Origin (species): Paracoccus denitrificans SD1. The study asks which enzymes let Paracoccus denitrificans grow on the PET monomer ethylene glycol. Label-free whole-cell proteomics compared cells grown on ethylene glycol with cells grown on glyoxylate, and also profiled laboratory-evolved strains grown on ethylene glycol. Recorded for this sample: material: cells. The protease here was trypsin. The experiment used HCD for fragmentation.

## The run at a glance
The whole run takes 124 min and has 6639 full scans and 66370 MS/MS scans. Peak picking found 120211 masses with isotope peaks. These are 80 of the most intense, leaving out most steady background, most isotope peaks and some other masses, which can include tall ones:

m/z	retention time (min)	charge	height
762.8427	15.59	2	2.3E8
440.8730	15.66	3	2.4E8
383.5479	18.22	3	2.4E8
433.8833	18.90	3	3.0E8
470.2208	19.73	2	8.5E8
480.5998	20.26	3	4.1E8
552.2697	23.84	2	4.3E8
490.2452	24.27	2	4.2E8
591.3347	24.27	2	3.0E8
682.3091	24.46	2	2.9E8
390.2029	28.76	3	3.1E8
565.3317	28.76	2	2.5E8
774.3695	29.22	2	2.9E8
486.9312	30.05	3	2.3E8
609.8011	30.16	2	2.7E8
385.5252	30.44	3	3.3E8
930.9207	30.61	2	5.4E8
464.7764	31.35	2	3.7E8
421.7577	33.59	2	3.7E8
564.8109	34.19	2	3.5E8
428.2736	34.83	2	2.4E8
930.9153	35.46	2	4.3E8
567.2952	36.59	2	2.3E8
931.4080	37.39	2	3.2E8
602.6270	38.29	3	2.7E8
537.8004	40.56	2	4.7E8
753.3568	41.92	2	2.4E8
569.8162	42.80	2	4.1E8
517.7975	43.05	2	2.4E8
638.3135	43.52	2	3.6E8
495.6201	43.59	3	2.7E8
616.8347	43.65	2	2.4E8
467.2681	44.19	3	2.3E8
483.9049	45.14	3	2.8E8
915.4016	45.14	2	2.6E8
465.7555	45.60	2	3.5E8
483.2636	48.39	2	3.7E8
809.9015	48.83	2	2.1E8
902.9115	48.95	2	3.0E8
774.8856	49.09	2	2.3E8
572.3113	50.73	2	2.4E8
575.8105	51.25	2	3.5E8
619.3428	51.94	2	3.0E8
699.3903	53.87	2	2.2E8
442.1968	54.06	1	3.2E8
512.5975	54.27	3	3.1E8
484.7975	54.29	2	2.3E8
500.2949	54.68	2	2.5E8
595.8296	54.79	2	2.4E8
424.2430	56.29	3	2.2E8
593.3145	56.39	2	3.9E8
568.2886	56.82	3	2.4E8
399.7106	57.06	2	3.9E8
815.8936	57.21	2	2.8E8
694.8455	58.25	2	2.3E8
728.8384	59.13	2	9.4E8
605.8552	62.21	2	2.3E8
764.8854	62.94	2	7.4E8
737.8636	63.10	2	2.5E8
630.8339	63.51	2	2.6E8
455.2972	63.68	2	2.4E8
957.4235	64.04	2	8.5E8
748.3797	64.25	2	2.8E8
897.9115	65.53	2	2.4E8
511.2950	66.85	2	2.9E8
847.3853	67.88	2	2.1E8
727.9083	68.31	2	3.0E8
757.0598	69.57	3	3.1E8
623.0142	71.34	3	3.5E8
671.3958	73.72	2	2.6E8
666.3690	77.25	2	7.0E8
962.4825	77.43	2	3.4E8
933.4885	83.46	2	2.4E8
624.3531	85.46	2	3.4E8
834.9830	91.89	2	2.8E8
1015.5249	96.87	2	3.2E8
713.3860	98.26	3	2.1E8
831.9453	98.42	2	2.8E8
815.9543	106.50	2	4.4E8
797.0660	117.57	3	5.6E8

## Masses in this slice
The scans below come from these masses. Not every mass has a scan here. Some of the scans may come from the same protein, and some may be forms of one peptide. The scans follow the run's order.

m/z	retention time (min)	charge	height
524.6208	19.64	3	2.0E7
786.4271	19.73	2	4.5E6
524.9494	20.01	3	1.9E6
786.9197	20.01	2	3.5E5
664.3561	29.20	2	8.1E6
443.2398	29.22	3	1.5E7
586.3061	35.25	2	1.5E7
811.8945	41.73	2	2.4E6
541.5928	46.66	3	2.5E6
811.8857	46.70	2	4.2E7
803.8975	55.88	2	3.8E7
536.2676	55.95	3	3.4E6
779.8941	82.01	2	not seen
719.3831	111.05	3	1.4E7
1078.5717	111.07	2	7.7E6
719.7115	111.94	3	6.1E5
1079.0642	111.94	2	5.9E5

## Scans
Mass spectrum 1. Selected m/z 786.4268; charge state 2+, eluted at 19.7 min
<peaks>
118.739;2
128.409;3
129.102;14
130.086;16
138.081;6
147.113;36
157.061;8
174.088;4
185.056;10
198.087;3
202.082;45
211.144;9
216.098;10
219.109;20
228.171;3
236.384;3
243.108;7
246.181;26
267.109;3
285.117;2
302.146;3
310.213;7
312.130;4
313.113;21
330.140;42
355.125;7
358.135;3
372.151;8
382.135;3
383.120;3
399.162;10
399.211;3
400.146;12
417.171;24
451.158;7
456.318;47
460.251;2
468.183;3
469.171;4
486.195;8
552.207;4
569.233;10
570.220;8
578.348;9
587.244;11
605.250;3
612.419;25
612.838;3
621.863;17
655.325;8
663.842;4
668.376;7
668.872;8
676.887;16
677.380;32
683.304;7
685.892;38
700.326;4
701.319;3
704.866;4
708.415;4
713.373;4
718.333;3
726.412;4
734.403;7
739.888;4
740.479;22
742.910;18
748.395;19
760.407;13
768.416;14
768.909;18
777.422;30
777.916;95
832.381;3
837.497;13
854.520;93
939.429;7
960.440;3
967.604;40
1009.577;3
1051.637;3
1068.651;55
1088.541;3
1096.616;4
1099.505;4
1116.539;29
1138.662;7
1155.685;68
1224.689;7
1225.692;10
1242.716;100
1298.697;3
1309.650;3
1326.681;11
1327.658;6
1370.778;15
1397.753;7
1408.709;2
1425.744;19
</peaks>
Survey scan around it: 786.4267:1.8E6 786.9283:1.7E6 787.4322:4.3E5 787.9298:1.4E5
Top hit: SNQSSTINQRPLVK [99%]
Labelled peaks: 129.102 = y1-H2O, 130.086 = y1-NH3, 147.113 = y1, 174.088 = a2, 185.056 = b2-NH3, 198.087 = QS-H2O internal, 202.082 = b2, 211.144 = PL internal, 216.098 = QS internal, 228.171 = y2-H2O, 243.108 = NQ internal, 246.181 = y2, 302.146 = a3, 310.213 = PLV internal, 312.130 = b3-H2O, 313.113 = b3-NH3, 330.140 = b3, 399.162 = b4-H2O, 399.211 = NQR internal, 400.146 = b4-NH3, 417.171 = b4, 456.318 = y4, 486.195 = b5-H2O, 578.348 = y10^2, 587.244 = b6-H2O, 605.250 = b6, 612.419 = y5, 621.863 = y11^2, 655.325 = b12-NH3^2, 663.842 = b12^2, 676.887 = y12-H2O^2, 677.380 = y12-NH3^2, 685.892 = y12^2, 700.326 = b7-H2O, 704.866 = b13-NH3^2, 713.373 = b13^2, 718.333 = b7, 734.403 = y13-NH3^2, 740.479 = y6, 742.910 = y13^2, 777.422 = precursor-H2O^2, 777.916 = precursor-NH3^2, 832.381 = b8, 837.497 = y7-NH3, 854.520 = y7, 960.440 = b9, 967.604 = y8, 1068.651 = y9, 1088.541 = a10, 1099.505 = b10-NH3, 1116.539 = b10, 1138.662 = y10-NH3, 1155.685 = y10, 1225.692 = y11-NH3, 1242.716 = y11, 1309.650 = b12-NH3, 1326.681 = b12, 1370.778 = y12, 1397.753 = a13, 1408.709 = b13-NH3, 1425.744 = b13

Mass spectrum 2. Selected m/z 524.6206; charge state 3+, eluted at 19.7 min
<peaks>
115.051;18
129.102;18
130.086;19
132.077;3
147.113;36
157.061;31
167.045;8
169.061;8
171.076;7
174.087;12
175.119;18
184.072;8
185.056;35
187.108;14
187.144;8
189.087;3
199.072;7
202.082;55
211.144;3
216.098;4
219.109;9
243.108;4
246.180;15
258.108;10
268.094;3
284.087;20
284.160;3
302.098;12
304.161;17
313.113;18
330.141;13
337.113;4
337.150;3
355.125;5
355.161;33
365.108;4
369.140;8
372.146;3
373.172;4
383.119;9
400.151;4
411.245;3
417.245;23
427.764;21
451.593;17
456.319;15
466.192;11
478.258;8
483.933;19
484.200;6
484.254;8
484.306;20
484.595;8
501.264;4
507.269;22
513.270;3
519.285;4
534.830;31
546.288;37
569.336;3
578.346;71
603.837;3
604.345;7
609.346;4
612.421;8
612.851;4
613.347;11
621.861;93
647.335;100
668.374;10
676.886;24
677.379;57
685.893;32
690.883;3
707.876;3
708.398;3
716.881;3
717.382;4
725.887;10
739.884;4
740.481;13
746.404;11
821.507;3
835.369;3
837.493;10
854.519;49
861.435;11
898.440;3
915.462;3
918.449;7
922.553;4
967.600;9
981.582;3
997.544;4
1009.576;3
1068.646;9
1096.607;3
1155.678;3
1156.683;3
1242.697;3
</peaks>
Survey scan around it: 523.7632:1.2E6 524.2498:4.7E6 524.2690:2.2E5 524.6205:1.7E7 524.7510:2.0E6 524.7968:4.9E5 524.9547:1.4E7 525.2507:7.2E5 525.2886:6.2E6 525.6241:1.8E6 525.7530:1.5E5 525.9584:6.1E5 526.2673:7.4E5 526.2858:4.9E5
The same neutral mass as scan 1, at another charge and at about the same time. The peaks in common include that scan's y6, y7, y8, y9, y10, y10^2, y11^2 and y12^2.
Top hit: SNQSSTINQRPLVK [99%]
Labelled peaks: 129.102 = y1-H2O, 130.086 = y1-NH3, 147.113 = y1, 171.076 = ST-H2O internal, 174.087 = a2, 184.072 = b2-H2O, 185.056 = b2-NH3, 189.087 = ST internal, 202.082 = b2, 211.144 = PL internal, 216.098 = QS internal, 243.108 = NQ internal, 246.180 = y2, 313.113 = b3-NH3, 330.141 = b3, 400.151 = b4-NH3, 427.764 = y7^2, 456.319 = y4, 484.306 = y8^2, 534.830 = y9^2, 569.336 = y10-H2O^2, 578.346 = y10^2, 612.421 = y5, 612.851 = y11-H2O^2, 613.347 = y11-NH3^2, 621.861 = y11^2, 676.886 = y12-H2O^2, 677.379 = y12-NH3^2, 685.893 = y12^2, 740.481 = y6, 837.493 = y7-NH3, 854.519 = y7, 967.600 = y8, 1068.646 = y9, 1155.678 = y10, 1156.683 = y10 isotope

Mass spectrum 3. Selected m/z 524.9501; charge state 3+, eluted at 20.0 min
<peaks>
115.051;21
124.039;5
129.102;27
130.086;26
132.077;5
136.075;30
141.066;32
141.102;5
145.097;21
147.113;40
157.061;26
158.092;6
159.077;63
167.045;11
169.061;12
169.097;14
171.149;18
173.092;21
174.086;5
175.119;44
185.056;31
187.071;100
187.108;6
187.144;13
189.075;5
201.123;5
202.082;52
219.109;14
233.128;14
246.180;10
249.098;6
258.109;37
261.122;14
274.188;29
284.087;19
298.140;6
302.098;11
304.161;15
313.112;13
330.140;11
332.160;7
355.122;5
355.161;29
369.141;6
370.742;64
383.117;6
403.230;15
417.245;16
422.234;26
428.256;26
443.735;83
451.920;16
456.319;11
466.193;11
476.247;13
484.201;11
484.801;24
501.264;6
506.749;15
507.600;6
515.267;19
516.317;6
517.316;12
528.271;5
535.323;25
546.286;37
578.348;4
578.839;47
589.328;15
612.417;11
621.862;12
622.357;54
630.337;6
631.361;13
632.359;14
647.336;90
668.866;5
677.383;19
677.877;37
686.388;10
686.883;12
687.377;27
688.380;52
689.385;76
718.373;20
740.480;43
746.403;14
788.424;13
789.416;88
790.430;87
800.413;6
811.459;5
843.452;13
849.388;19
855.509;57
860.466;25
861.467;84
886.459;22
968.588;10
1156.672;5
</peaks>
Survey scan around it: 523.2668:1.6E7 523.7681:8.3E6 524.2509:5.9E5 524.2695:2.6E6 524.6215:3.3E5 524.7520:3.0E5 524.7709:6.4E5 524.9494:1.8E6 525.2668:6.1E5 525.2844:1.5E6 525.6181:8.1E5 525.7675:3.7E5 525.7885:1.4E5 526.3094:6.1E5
Compared with scan 2, the neutral mass is about 0.99 Da heavier. Recurring here: scan 2's b2, b3, y1, y2, y4, y5 and y6. Shifted by that mass, divided by the ion's charge: scan 2's y7 to 855.509, y7^2 to 428.256, y8 to 968.588, y8^2 to 484.801, y9^2 to 535.323.
Top hit: SNQSSTIN(deam)QRPLVK [99%]
Labelled peaks: 129.102 = y1-H2O, 130.086 = y1-NH3, 147.113 = y1, 174.086 = a2, 185.056 = b2-NH3, 202.082 = b2, 246.180 = y2, 313.112 = b3-NH3, 330.140 = b3, 370.742 = y6^2, 428.256 = y7^2, 456.319 = y4, 484.801 = y8^2, 535.323 = y9^2, 578.839 = y10^2, 612.417 = y5, 622.357 = y11^2, 677.383 = y12-H2O^2, 677.877 = y12-NH3^2, 686.388 = y12^2, 740.480 = y6, 855.509 = y7, 968.588 = y8, 1156.672 = y10

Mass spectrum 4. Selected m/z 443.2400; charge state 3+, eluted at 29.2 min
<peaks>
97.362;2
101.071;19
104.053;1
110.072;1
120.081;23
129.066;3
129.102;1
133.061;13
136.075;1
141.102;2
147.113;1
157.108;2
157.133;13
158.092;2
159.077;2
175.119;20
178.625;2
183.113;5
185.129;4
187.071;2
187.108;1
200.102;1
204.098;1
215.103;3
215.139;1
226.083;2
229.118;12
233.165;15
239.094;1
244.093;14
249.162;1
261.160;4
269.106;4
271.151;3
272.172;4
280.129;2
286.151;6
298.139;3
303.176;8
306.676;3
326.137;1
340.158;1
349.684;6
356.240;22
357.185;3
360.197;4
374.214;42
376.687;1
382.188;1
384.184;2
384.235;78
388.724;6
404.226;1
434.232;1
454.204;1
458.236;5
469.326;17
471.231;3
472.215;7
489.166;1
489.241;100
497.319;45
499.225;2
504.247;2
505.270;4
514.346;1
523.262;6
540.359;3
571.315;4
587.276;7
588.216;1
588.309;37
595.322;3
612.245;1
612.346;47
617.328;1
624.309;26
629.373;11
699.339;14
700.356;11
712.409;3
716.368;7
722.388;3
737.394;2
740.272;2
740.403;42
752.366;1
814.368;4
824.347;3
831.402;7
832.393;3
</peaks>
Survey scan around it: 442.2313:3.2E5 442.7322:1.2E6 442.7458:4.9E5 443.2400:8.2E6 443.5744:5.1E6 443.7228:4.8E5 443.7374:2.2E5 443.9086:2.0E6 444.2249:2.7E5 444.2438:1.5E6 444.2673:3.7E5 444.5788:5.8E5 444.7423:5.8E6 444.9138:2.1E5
Top hit: RGGIIDQVDAQR [99%]
Labelled peaks: 101.071 = Q immonium, 157.108 = y1-H2O, 158.092 = y1-NH3, 159.077 = DA-CO internal, 175.119 = y1, 187.071 = DA internal, 187.108 = VD-CO internal, 200.102 = AQ internal, 215.103 = VD internal, 229.118 = ID internal, 244.093 = DQ internal, 249.162 = b5^2, 271.151 = b3, 286.151 = y2-NH3, 303.176 = y2, 306.676 = b6^2, 349.684 = y6-H2O^2, 356.240 = a4, 357.185 = y3-NH3, 374.214 = y3, 384.235 = b4, 469.326 = a5, 471.231 = y4-H2O, 472.215 = y4-NH3, 489.241 = y4, 497.319 = b5, 588.309 = y5, 595.322 = b6-NH3, 612.346 = b6, 699.339 = y6-NH3, 712.409 = a7, 716.368 = y6, 722.388 = b7-H2O, 740.403 = b7, 814.368 = y7-NH3, 831.402 = y7
Further peaks fit a co-eluting peptide: FLTYGQR (2+, m/z 442.73): 261.160 = b2, 360.197 = y3, 523.262 = y4, 624.309 = y5, 737.394 = y6

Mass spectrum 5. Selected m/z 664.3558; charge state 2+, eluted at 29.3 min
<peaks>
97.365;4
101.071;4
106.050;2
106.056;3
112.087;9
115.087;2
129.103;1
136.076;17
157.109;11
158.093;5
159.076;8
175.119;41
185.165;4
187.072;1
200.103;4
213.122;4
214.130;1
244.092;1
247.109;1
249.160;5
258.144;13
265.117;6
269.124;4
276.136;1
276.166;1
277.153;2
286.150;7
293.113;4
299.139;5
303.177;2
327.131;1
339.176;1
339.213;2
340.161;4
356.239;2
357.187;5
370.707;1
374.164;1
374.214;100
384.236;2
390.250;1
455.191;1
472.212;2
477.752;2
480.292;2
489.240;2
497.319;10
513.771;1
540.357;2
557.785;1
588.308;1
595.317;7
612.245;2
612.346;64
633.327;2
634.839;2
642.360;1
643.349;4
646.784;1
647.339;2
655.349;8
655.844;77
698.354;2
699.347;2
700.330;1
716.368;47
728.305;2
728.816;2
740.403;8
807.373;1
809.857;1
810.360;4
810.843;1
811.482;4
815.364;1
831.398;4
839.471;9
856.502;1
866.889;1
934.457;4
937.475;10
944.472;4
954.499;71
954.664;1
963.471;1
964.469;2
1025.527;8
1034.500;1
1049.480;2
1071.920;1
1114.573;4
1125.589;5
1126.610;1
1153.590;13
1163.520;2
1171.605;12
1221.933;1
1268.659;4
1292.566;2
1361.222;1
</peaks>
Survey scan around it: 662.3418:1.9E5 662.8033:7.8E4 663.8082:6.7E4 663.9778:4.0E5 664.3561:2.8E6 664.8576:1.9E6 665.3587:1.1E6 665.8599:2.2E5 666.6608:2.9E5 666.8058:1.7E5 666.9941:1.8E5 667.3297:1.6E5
Same neutral mass as scan 4, at another charge and at about the same time. Shared peaks include scan 4's b7, y1, y2, y3, y4, y5, y6 and y7.
Top hit: RGGIIDQVDAQR [99%]
Labelled peaks: 101.071 = Q immonium, 112.087 = R-NH3 immonium, 157.109 = y1-H2O, 158.093 = y1-NH3, 159.076 = DA-CO internal, 175.119 = y1, 187.072 = DA internal, 200.103 = AQ internal, 214.130 = b2, 244.092 = DQ internal, 286.150 = y2-NH3, 303.177 = y2, 356.239 = a4, 357.187 = y3-NH3, 370.707 = b7^2, 374.214 = y3, 384.236 = b4, 472.212 = y4-NH3, 477.752 = b9^2, 480.292 = b5-NH3, 489.240 = y4, 497.319 = b5, 588.308 = y5, 595.317 = b6-NH3, 612.346 = b6, 655.349 = precursor-H2O^2, 655.844 = precursor-NH3^2, 698.354 = y6-H2O, 699.347 = y6-NH3, 716.368 = y6, 740.403 = b7, 811.482 = a8, 831.398 = y7, 839.471 = b8, 937.475 = b9-NH3, 944.472 = y8, 954.499 = b9, 1025.527 = b10, 1114.573 = y10, 1153.590 = b11, 1171.605 = y11

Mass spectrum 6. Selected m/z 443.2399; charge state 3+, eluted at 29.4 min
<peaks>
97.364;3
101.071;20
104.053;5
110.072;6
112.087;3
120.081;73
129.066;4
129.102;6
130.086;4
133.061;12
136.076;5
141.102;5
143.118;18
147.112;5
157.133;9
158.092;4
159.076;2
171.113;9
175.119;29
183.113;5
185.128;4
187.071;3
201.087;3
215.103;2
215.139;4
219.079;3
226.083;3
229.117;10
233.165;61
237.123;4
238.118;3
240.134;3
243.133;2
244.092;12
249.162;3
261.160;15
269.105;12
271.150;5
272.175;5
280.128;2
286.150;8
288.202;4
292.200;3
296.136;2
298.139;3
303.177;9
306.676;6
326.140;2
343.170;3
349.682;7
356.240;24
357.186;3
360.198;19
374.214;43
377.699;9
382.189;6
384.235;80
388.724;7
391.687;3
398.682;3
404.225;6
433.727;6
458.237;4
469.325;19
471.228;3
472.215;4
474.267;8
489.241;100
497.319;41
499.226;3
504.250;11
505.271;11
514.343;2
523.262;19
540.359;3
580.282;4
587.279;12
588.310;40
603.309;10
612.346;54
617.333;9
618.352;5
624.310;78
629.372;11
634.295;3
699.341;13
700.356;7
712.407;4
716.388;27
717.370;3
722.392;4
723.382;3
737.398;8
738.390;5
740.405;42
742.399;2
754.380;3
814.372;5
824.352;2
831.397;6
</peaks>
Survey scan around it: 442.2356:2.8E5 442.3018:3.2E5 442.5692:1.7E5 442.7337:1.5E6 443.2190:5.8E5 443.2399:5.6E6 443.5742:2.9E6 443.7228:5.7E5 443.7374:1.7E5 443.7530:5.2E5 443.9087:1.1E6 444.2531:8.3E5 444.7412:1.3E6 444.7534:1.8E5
The same precursor as scan 4 and at about the same time. Recurring here: that scan's b6^2, b7, y1, y2, y3, y4, y5 and y7.
Top hit: RGGIIDQVDAQR [99%]
Labelled peaks: 101.071 = Q immonium, 112.087 = R-NH3 immonium, 143.118 = GI-CO internal, 158.092 = y1-NH3, 159.076 = DA-CO internal, 171.113 = GI internal, 175.119 = y1, 187.071 = DA internal, 215.103 = VD internal, 229.117 = ID internal, 244.092 = DQ internal, 249.162 = b5^2, 271.150 = b3, 286.150 = y2-NH3, 303.177 = y2, 306.676 = b6^2, 349.682 = y6-H2O^2, 356.240 = a4, 357.186 = y3-NH3, 374.214 = y3, 384.235 = b4, 469.325 = a5, 471.228 = y4-H2O, 472.215 = y4-NH3, 489.241 = y4, 497.319 = b5, 588.310 = y5, 612.346 = b6, 699.341 = y6-NH3, 712.407 = a7, 722.392 = b7-H2O, 723.382 = b7-NH3, 740.405 = b7, 814.372 = y7-NH3, 831.397 = y7
Further peaks fit a co-eluting peptide: FLTYGQR (2+, m/z 442.73): 261.160 = b2, 360.198 = y3, 523.262 = y4, 624.310 = y5, 737.398 = y6

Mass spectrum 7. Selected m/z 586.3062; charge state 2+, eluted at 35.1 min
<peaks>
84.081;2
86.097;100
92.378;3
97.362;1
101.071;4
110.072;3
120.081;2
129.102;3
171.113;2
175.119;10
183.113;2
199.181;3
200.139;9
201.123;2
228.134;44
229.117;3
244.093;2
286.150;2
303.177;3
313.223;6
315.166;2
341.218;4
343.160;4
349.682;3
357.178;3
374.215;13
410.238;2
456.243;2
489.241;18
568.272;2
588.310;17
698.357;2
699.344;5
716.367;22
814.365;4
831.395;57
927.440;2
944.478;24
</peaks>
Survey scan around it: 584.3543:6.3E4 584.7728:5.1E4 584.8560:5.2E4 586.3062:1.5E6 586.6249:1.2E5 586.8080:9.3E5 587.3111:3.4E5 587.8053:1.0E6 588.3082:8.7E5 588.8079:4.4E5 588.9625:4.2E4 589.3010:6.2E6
Compared with scan 5, the neutral mass is about 156.10 Da lighter. The peaks in common include that scan's y1, y2, y3, y4, y5, y6, y7 and y8. Moved by the same mass: scan 5's b4 to 228.134 (b3 here), b5 to 341.218 (b4 here), b6 to 456.243 (b5 here).
Top hit: GGIIDQVDAQR [99%]
Labelled peaks: 86.097 = L/I immonium, 101.071 = Q immonium, 171.113 = GI internal, 175.119 = y1, 200.139 = a3, 201.123 = ID-CO internal, 228.134 = b3, 229.117 = ID internal, 244.093 = DQ internal, 286.150 = y2-NH3, 303.177 = y2, 313.223 = a4, 341.218 = b4, 343.160 = DQV internal, 349.682 = y6-H2O^2, 357.178 = IDQ internal, 374.215 = y3, 456.243 = b5, 489.241 = y4, 588.310 = y5, 698.357 = y6-H2O, 699.344 = y6-NH3, 716.367 = y6, 814.365 = y7-NH3, 831.395 = y7, 944.478 = y8

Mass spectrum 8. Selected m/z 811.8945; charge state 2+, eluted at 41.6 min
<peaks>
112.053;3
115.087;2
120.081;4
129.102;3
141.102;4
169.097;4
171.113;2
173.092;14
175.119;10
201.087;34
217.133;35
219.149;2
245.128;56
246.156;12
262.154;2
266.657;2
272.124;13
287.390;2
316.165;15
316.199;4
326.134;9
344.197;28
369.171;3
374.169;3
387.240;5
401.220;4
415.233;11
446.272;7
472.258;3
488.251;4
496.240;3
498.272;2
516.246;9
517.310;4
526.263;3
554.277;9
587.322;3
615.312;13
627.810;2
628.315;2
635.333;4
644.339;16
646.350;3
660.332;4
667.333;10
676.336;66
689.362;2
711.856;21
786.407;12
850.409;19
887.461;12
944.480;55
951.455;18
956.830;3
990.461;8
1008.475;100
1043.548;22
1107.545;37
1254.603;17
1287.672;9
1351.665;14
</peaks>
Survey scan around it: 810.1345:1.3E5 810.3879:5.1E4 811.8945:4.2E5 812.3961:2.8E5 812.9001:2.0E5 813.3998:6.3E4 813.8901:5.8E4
Top hit: AEAPFVGTGM(ox)EATVAR [99%]
Labelled peaks: 120.081 = F immonium, 141.102 = AP-CO internal, 169.097 = AP internal, 171.113 = VA internal, 173.092 = a2, 175.119 = y1, 201.087 = b2, 217.133 = PF-CO internal, 245.128 = PF internal, 246.156 = y2, 272.124 = b3, 316.165 = APF internal, 344.197 = PFV internal, 401.220 = PFVG internal, 415.233 = APFV internal, 446.272 = y4, 488.251 = a5, 516.246 = b5, 517.310 = y5, 554.277 = y11^2, 587.322 = a6, 615.312 = b6, 627.810 = y12^2, 628.315 = y12^2 isotope, 644.339 = y13-CH4SO^2, 646.350 = y6, 667.333 = y13-H2O^2, 676.336 = y13^2, 711.856 = y14^2, 786.407 = y8-CH4SO, 850.409 = y8, 887.461 = y9-CH4SO, 944.480 = y10-CH4SO, 951.455 = y9, 990.461 = y10-H2O, 1008.475 = y10, 1043.548 = y11-CH4SO, 1107.545 = y11, 1254.603 = y12, 1287.672 = y13-CH4SO, 1351.665 = y13

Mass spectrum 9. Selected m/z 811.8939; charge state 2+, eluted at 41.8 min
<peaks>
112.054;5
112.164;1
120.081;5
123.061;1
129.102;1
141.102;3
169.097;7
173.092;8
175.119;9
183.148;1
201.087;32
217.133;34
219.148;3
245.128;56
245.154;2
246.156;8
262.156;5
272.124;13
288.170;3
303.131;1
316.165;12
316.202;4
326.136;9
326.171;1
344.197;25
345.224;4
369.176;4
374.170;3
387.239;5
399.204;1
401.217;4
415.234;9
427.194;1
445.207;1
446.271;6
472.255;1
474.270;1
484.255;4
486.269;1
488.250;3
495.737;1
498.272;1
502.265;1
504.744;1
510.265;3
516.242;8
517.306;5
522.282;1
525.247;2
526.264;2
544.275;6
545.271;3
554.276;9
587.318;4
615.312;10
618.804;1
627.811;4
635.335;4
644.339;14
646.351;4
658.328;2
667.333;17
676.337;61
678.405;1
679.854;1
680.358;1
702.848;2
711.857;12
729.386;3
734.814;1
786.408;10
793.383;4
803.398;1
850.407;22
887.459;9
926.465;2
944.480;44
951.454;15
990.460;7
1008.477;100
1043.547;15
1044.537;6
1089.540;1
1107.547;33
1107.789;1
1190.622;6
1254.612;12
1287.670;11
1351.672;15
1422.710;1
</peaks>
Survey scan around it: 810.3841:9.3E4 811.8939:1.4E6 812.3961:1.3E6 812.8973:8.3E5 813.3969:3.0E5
The same precursor as scan 8 and at about the same time. The peaks in common include that scan's y10, y11, y11^2, y12, y12^2, y13, y13^2 and y14^2.
Top hit: AEAPFVGTGM(ox)EATVAR [99%]
Labelled peaks: 120.081 = F immonium, 141.102 = AP-CO internal, 169.097 = AP internal, 173.092 = a2, 175.119 = y1, 201.087 = b2, 217.133 = PF-CO internal, 245.128 = PF internal, 246.156 = y2, 272.124 = b3, 316.165 = APF internal, 344.197 = PFV internal, 345.224 = y3, 369.176 = b4, 401.217 = PFVG internal, 415.234 = APFV internal, 445.207 = EAPF internal, 446.271 = y4, 488.250 = a5, 495.737 = y10-H2O^2, 502.265 = PFVGT internal, 504.744 = y10^2, 516.242 = b5, 517.306 = y5, 545.271 = y11-H2O^2, 554.276 = y11^2, 587.318 = a6, 615.312 = b6, 618.804 = y12-H2O^2, 627.811 = y12^2, 644.339 = y13-CH4SO^2, 646.351 = y6, 667.333 = y13-H2O^2, 676.337 = y13^2, 679.854 = y14-CH4SO^2, 680.358 = y14-CH4SO^2 isotope, 702.848 = y14-H2O^2, 711.857 = y14^2, 729.386 = y7-CH4SO, 786.408 = y8-CH4SO, 793.383 = y7, 850.407 = y8, 887.459 = y9-CH4SO, 944.480 = y10-CH4SO, 951.454 = y9, 990.460 = y10-H2O, 1008.477 = y10, 1043.547 = y11-CH4SO, 1089.540 = y11-H2O, 1107.547 = y11, 1190.622 = y12-CH4SO, 1254.612 = y12, 1287.670 = y13-CH4SO, 1351.672 = y13, 1422.710 = y14

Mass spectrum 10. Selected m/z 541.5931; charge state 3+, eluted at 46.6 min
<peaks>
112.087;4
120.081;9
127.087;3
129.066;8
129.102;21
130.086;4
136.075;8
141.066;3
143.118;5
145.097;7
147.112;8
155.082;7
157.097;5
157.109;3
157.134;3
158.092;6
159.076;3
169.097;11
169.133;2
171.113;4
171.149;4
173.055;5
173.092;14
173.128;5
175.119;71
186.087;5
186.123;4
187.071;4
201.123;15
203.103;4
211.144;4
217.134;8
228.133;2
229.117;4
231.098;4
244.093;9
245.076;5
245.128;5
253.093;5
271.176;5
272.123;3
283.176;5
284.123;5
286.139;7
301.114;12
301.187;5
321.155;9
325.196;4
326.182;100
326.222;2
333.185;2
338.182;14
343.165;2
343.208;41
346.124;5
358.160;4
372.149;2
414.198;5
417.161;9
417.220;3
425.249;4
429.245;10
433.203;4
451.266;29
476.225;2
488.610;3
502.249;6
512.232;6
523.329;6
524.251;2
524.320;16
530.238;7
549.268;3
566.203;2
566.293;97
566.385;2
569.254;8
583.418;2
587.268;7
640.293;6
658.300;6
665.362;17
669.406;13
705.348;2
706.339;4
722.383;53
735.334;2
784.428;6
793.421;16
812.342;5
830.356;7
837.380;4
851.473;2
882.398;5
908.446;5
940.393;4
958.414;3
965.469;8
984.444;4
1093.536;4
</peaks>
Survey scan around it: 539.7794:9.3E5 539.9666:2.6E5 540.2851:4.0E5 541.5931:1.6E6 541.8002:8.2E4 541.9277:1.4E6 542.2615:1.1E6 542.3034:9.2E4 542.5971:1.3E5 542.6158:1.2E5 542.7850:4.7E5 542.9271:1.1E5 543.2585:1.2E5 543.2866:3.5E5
Top hit: ATEDLGAGDAGVDIYR [99%]
Labelled peaks: 112.087 = R-NH3 immonium, 129.102 = GV-CO internal, 136.075 = Y immonium, 143.118 = LG-CO internal, 145.097 = a2, 155.082 = b2-H2O, 157.097 = GV internal, 157.109 = y1-H2O, 158.092 = y1-NH3, 159.076 = DA-CO internal, 171.113 = LG internal, 173.055 = GD internal, 173.092 = b2, 175.119 = y1, 187.071 = DA internal, 201.123 = DL-CO internal, 203.103 = TE-CO internal, 228.133 = AGV internal, 229.117 = DL internal, 231.098 = TE internal, 244.093 = AGD internal, 245.076 = ED internal, 272.123 = GVD internal, 284.123 = b3-H2O, 286.139 = DLG internal, 301.114 = GAGD internal, 321.155 = y2-NH3, 333.185 = y5^2, 338.182 = y2, 346.124 = TED internal, 358.160 = EDL internal, 417.161 = b4, 451.266 = y3, 512.232 = b5-H2O, 549.268 = y4-NH3, 566.293 = y4, 569.254 = b6-H2O, 587.268 = b6, 640.293 = b7-H2O, 658.300 = b7, 665.362 = y5, 722.383 = y6, 793.421 = y7, 812.342 = b9-H2O, 830.356 = b9, 908.446 = y8, 940.393 = b11-H2O, 958.414 = b11, 965.469 = y9, 1093.536 = y11
Further peaks fit a co-eluting peptide: AGGIDPAAALAR (2+, m/z 541.80): 129.066 = b2, 186.087 = b3, 414.198 = b5, 669.406 = y7, 784.428 = y8

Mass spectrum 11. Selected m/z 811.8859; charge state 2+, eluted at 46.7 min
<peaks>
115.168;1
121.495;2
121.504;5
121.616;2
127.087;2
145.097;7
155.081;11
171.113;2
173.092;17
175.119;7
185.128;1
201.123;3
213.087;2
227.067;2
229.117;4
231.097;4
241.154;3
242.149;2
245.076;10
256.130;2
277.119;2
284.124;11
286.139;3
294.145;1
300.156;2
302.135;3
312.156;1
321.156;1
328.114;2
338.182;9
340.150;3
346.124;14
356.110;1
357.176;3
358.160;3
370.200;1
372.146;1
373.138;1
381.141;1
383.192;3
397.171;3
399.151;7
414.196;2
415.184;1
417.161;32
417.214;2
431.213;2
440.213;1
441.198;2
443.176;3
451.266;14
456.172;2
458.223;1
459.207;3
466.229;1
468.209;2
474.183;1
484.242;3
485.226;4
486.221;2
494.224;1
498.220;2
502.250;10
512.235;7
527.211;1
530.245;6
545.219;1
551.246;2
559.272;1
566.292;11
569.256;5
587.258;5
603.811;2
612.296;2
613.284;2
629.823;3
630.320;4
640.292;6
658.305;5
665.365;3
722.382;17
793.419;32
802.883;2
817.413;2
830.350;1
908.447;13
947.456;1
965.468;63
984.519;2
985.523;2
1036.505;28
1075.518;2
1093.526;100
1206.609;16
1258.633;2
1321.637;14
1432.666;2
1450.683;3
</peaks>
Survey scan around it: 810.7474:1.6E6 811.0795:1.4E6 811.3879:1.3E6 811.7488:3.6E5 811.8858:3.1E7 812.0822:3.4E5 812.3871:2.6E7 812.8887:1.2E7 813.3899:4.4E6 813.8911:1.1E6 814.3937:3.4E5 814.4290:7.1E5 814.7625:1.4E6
The same neutral mass as scan 10, at another charge and at about the same time. Shared peaks include scan 10's y3, y4, y5, y6, y7, y8, y9 and y11.
Top hit: ATEDLGAGDAGVDIYR [99%]
Labelled peaks: 145.097 = a2, 155.081 = b2-H2O, 171.113 = LG internal, 173.092 = b2, 175.119 = y1, 201.123 = DL-CO internal, 213.087 = TE-H2O internal, 227.067 = ED-H2O internal, 229.117 = DL internal, 231.097 = TE internal, 242.149 = LGA internal, 245.076 = ED internal, 284.124 = b3-H2O, 286.139 = DLG internal, 302.135 = b3, 321.156 = y2-NH3, 328.114 = TED-H2O internal, 338.182 = y2, 340.150 = EDL-H2O internal, 346.124 = TED internal, 357.176 = DLGA internal, 358.160 = EDL internal, 399.151 = b4-H2O, 415.184 = EDLG internal, 417.161 = b4, 451.266 = y3, 459.207 = TEDL internal, 502.250 = a5, 512.235 = b5-H2O, 530.245 = b5, 566.292 = y4, 569.256 = b6-H2O, 603.811 = y12^2, 640.292 = b7-H2O, 658.305 = b7, 665.365 = y5, 722.382 = y6, 793.419 = y7, 802.883 = precursor-H2O^2, 830.350 = b9, 908.447 = y8, 947.456 = y9-H2O, 965.468 = y9, 1036.505 = y10, 1075.518 = y11-H2O, 1093.526 = y11, 1206.609 = y12, 1321.637 = y13, 1432.666 = y14-H2O, 1450.683 = y14

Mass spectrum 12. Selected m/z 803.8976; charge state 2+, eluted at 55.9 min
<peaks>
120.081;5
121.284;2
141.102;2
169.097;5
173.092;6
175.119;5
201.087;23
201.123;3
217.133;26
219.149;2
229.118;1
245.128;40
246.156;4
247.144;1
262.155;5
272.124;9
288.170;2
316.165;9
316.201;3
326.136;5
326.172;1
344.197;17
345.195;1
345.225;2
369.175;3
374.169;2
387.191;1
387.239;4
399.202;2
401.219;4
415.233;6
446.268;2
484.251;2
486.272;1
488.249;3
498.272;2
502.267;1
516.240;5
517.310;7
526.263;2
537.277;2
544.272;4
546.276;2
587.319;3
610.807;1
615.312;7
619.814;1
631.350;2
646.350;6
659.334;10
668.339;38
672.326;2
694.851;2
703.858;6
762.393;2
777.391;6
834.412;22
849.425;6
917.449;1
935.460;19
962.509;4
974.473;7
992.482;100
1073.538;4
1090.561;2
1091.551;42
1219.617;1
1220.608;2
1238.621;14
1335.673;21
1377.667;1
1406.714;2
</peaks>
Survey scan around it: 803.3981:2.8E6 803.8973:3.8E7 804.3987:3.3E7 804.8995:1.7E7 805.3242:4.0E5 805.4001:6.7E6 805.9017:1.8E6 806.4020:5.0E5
Relative to scan 9, the neutral mass is about 15.99 Da lighter. The peaks in common include that scan's b5, b6, y1, y2, y3, y4, y5 and y6. Shifted by that mass: that scan's y7 to 777.391, y8 to 834.412, y9 to 935.460, y10 to 992.482, y11 to 1091.551.
Top hit: AEAPFVGTGMEATVAR [99%]
Labelled peaks: 120.081 = F immonium, 141.102 = AP-CO internal, 169.097 = AP internal, 173.092 = a2, 175.119 = y1, 201.087 = b2, 201.123 = TV internal, 217.133 = PF-CO internal, 219.149 = FV-CO internal, 245.128 = PF internal, 246.156 = y2, 247.144 = FV internal, 272.124 = b3, 316.165 = APF internal, 344.197 = PFV internal, 345.225 = y3, 369.175 = b4, 401.219 = PFVG internal, 415.233 = APFV internal, 446.268 = y4, 488.249 = a5, 502.267 = PFVGT internal, 516.240 = b5, 517.310 = y5, 537.277 = y11-H2O^2, 546.276 = y11^2, 587.319 = a6, 610.807 = y12-H2O^2, 615.312 = b6, 619.814 = y12^2, 646.350 = y6, 659.334 = y13-H2O^2, 668.339 = y13^2, 694.851 = y14-H2O^2, 703.858 = y14^2, 777.391 = y7, 834.412 = y8, 917.449 = y9-H2O, 935.460 = y9, 974.473 = y10-H2O, 992.482 = y10, 1073.538 = y11-H2O, 1091.551 = y11, 1220.608 = y12-H2O, 1238.621 = y12, 1335.673 = y13, 1406.714 = y14

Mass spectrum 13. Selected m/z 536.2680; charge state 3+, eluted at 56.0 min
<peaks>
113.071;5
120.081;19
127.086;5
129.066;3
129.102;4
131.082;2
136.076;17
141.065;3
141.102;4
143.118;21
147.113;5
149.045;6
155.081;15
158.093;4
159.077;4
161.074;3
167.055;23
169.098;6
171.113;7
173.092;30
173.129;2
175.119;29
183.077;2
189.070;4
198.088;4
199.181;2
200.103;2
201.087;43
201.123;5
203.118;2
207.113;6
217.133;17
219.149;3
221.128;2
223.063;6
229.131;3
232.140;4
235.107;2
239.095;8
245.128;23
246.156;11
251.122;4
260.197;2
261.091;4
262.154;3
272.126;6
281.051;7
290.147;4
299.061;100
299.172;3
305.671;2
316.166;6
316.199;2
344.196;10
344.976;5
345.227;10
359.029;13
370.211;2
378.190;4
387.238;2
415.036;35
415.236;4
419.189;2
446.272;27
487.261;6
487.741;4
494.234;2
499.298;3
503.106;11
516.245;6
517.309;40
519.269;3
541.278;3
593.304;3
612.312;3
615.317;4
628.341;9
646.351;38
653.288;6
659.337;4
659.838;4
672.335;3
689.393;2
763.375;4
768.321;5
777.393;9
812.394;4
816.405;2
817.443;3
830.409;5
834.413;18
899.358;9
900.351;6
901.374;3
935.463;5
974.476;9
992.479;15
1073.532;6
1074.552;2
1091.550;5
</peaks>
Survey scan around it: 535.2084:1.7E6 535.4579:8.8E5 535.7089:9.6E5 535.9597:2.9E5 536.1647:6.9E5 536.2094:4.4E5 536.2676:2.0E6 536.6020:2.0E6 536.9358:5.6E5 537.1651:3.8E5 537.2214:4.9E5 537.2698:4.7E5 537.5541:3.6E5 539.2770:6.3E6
Same neutral mass as scan 12, at another charge and at about the same time. Recurring here: that scan's y4, y5, y6, y7, y8, y9, y10 and y11.
Top hit: AEAPFVGTGMEATVAR [99%]
Labelled peaks: 120.081 = F immonium, 131.082 = GT-CO internal, 141.065 = GT-H2O internal, 141.102 = AP-CO internal, 143.118 = VA-CO internal, 158.093 = y1-NH3, 159.077 = GT internal, 161.074 = GM-CO internal, 169.098 = AP internal, 171.113 = VA internal, 173.092 = a2, 173.129 = TV-CO internal, 175.119 = y1, 183.077 = b2-H2O, 189.070 = GM internal, 201.087 = b2, 201.123 = TV internal, 217.133 = PF-CO internal, 229.131 = y2-NH3, 245.128 = PF internal, 246.156 = y2, 261.091 = ME internal, 272.126 = b3, 316.166 = APF internal, 344.196 = PFV internal, 345.227 = y3, 415.236 = APFV internal, 446.272 = y4, 487.741 = y10-H2O^2, 499.298 = y5-H2O, 516.245 = b5, 517.309 = y5, 615.317 = b6, 628.341 = y6-H2O, 646.351 = y6, 659.337 = y13-H2O^2, 659.838 = y13-H2O^2 isotope, 672.335 = b7, 777.393 = y7, 812.394 = b9-H2O, 816.405 = y8-H2O, 830.409 = b9, 834.413 = y8, 935.463 = y9, 974.476 = y10-H2O, 992.479 = y10, 1073.532 = y11-H2O, 1091.550 = y11

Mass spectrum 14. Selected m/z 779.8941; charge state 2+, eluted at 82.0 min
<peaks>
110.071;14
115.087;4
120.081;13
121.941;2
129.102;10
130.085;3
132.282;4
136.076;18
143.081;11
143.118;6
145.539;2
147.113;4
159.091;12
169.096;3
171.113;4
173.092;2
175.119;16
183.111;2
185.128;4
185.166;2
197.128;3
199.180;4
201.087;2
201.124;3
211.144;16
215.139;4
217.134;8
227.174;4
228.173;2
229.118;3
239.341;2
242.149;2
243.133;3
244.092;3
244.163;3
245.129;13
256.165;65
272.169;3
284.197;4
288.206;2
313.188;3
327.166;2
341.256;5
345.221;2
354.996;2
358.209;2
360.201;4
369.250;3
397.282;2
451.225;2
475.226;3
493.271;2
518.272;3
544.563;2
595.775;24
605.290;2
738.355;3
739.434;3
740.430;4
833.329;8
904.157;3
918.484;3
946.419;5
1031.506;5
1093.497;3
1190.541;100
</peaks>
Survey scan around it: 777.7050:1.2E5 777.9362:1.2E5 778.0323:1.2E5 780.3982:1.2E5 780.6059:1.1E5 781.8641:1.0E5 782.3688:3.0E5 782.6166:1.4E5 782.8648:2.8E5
Top hit: AALIPFLENDDANR [99%]
Labelled peaks: 115.087 = a2, 120.081 = F immonium, 143.081 = b2, 175.119 = y1, 185.128 = AL internal, 199.180 = LI-CO internal, 211.144 = IP internal, 215.139 = LE-CO internal, 217.134 = PF-CO internal, 227.174 = LI internal, 228.173 = a3, 243.133 = LE internal, 244.092 = EN internal, 245.129 = PF internal, 256.165 = b3, 341.256 = a4, 358.209 = IPF internal, 360.201 = y3, 369.250 = b4, 475.226 = y4, 595.775 = y10^2, 946.419 = y8, 1093.497 = y9, 1190.541 = y10

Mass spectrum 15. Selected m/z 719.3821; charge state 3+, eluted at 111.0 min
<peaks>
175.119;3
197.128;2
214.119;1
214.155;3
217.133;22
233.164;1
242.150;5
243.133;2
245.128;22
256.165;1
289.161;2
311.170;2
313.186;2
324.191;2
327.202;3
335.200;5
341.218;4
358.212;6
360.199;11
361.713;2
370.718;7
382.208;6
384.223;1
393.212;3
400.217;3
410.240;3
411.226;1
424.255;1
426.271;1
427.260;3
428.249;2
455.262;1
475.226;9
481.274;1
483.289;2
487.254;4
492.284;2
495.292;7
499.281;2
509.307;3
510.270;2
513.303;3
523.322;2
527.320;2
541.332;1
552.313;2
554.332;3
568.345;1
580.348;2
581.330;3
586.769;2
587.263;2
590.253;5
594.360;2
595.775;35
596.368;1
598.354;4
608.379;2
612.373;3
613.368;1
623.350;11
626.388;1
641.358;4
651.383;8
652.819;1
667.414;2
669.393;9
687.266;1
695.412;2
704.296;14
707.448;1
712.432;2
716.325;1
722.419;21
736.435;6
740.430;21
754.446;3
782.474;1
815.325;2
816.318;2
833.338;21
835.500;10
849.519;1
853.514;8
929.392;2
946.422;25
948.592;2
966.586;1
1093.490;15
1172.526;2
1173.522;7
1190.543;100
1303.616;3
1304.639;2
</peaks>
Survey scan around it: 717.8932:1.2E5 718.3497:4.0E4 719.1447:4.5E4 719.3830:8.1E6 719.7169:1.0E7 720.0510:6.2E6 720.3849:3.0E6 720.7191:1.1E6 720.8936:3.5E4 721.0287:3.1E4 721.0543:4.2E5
Relative to scan 14, this peptide measures about 597.35 Da heavier. The peaks in common include that scan's y1, y3, y4, y8, y9, y10 and y10^2. Shifted by that mass: that scan's b2 to 740.430 (b8 here), b3 to 853.514 (b9 here).
Top hit: QLVSVAAALIPFLENDDANR [99%]
Labelled peaks: 175.119 = y1, 214.119 = AAA internal, 214.155 = a2, 217.133 = PF-CO internal, 242.150 = b2, 243.133 = LE internal, 245.128 = PF internal, 256.165 = AAL internal, 289.161 = y2, 313.186 = VAAA internal, 324.191 = b3-NH3, 327.202 = AAAL internal, 341.218 = b3, 358.212 = IPF internal, 360.199 = y3, 410.240 = b4-H2O, 411.226 = b4-NH3, 428.249 = b4, 475.226 = y4, 487.254 = PFLE internal, 509.307 = b5-H2O, 527.320 = b5, 580.348 = b6-H2O, 581.330 = b6-NH3, 586.769 = y10-H2O^2, 587.263 = y10-NH3^2, 590.253 = y5, 595.775 = y10^2, 598.354 = b6, 651.383 = b7-H2O, 669.393 = b7, 687.266 = y6-NH3, 704.296 = y6, 712.432 = a8, 716.325 = PFLEND internal, 722.419 = b8-H2O, 740.430 = b8, 815.325 = y7-H2O, 816.318 = y7-NH3, 833.338 = y7, 835.500 = b9-H2O, 853.514 = b9, 929.392 = y8-NH3, 946.422 = y8, 948.592 = b10-H2O, 1093.490 = y9, 1172.526 = y10-H2O, 1173.522 = y10-NH3, 1190.543 = y10, 1303.616 = y11

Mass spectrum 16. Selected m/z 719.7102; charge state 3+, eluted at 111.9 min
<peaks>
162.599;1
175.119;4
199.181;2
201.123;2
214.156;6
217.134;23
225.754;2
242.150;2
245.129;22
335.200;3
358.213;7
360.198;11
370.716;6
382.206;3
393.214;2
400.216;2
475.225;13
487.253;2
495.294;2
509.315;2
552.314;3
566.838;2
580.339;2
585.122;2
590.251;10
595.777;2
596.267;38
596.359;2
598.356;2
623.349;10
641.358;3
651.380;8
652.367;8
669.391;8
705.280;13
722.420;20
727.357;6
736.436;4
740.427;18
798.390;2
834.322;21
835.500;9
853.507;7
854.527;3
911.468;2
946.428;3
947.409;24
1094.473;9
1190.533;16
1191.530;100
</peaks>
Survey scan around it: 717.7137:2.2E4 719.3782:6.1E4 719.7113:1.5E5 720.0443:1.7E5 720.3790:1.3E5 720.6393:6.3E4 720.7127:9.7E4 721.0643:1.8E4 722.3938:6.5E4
Compared with scan 15, the neutral mass is about 0.98 Da heavier. Shared peaks include scan 15's b6, b7, b8, b9, y1, y3, y4 and y5. Shifted by that mass: that scan's y6 to 705.280, y7 to 834.322, y8 to 947.409, y9 to 1094.473, y10 to 1191.530.
Top hit: QLVSVAAALIPFLEN(deam)DDANR [99%]
Labelled peaks: 175.119 = y1, 214.156 = a2, 217.134 = PF-CO internal, 242.150 = b2, 245.129 = PF internal, 358.213 = IPF internal, 360.198 = y3, 475.225 = y4, 487.253 = PFLE internal, 580.339 = b6-H2O, 590.251 = y5, 596.267 = y10^2, 598.356 = b6, 651.380 = b7-H2O, 652.367 = b7-NH3, 669.391 = b7, 705.280 = y6, 722.420 = b8-H2O, 740.427 = b8, 834.322 = y7, 835.500 = b9-H2O, 853.507 = b9, 947.409 = y8, 1094.473 = y9, 1191.530 = y10

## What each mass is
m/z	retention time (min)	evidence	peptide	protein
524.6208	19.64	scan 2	SNQSSTINQRPLVK	rpoB
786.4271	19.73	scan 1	SNQSSTINQRPLVK	rpoB
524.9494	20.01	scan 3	SNQSSTIN(deam)QRPLVK	rpoB
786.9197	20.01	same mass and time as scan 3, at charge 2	SNQSSTIN(deam)QRPLVK	rpoB
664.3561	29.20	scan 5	RGGIIDQVDAQR	rpoB
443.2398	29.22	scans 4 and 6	RGGIIDQVDAQR	rpoB
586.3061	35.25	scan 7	GGIIDQVDAQR	rpoB
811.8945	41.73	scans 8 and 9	AEAPFVGTGM(ox)EATVAR	rpoB
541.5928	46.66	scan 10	ATEDLGAGDAGVDIYR	rpoB
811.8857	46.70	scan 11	ATEDLGAGDAGVDIYR	rpoB
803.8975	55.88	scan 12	AEAPFVGTGMEATVAR	rpoB
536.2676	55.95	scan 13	AEAPFVGTGMEATVAR	rpoB
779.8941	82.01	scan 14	AALIPFLENDDANR	rpoB
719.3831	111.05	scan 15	QLVSVAAALIPFLENDDANR	rpoB
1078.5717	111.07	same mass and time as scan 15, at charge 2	QLVSVAAALIPFLENDDANR	rpoB
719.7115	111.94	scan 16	QLVSVAAALIPFLEN(deam)DDANR	rpoB
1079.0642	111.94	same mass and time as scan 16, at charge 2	QLVSVAAALIPFLEN(deam)DDANR	rpoB

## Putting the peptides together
- Scans 1, 2, 3, 4, 5, 6, 7, 8, 9, 10, 11, 12, 13, 14, 15 and 16: 7 peptides of DNA-directed RNA polymerase subunit beta (rpoB, A1B015). These scans cover residues 683-702, 719-734, 744-755, 760-775 and 782-795 of its 1382 residues.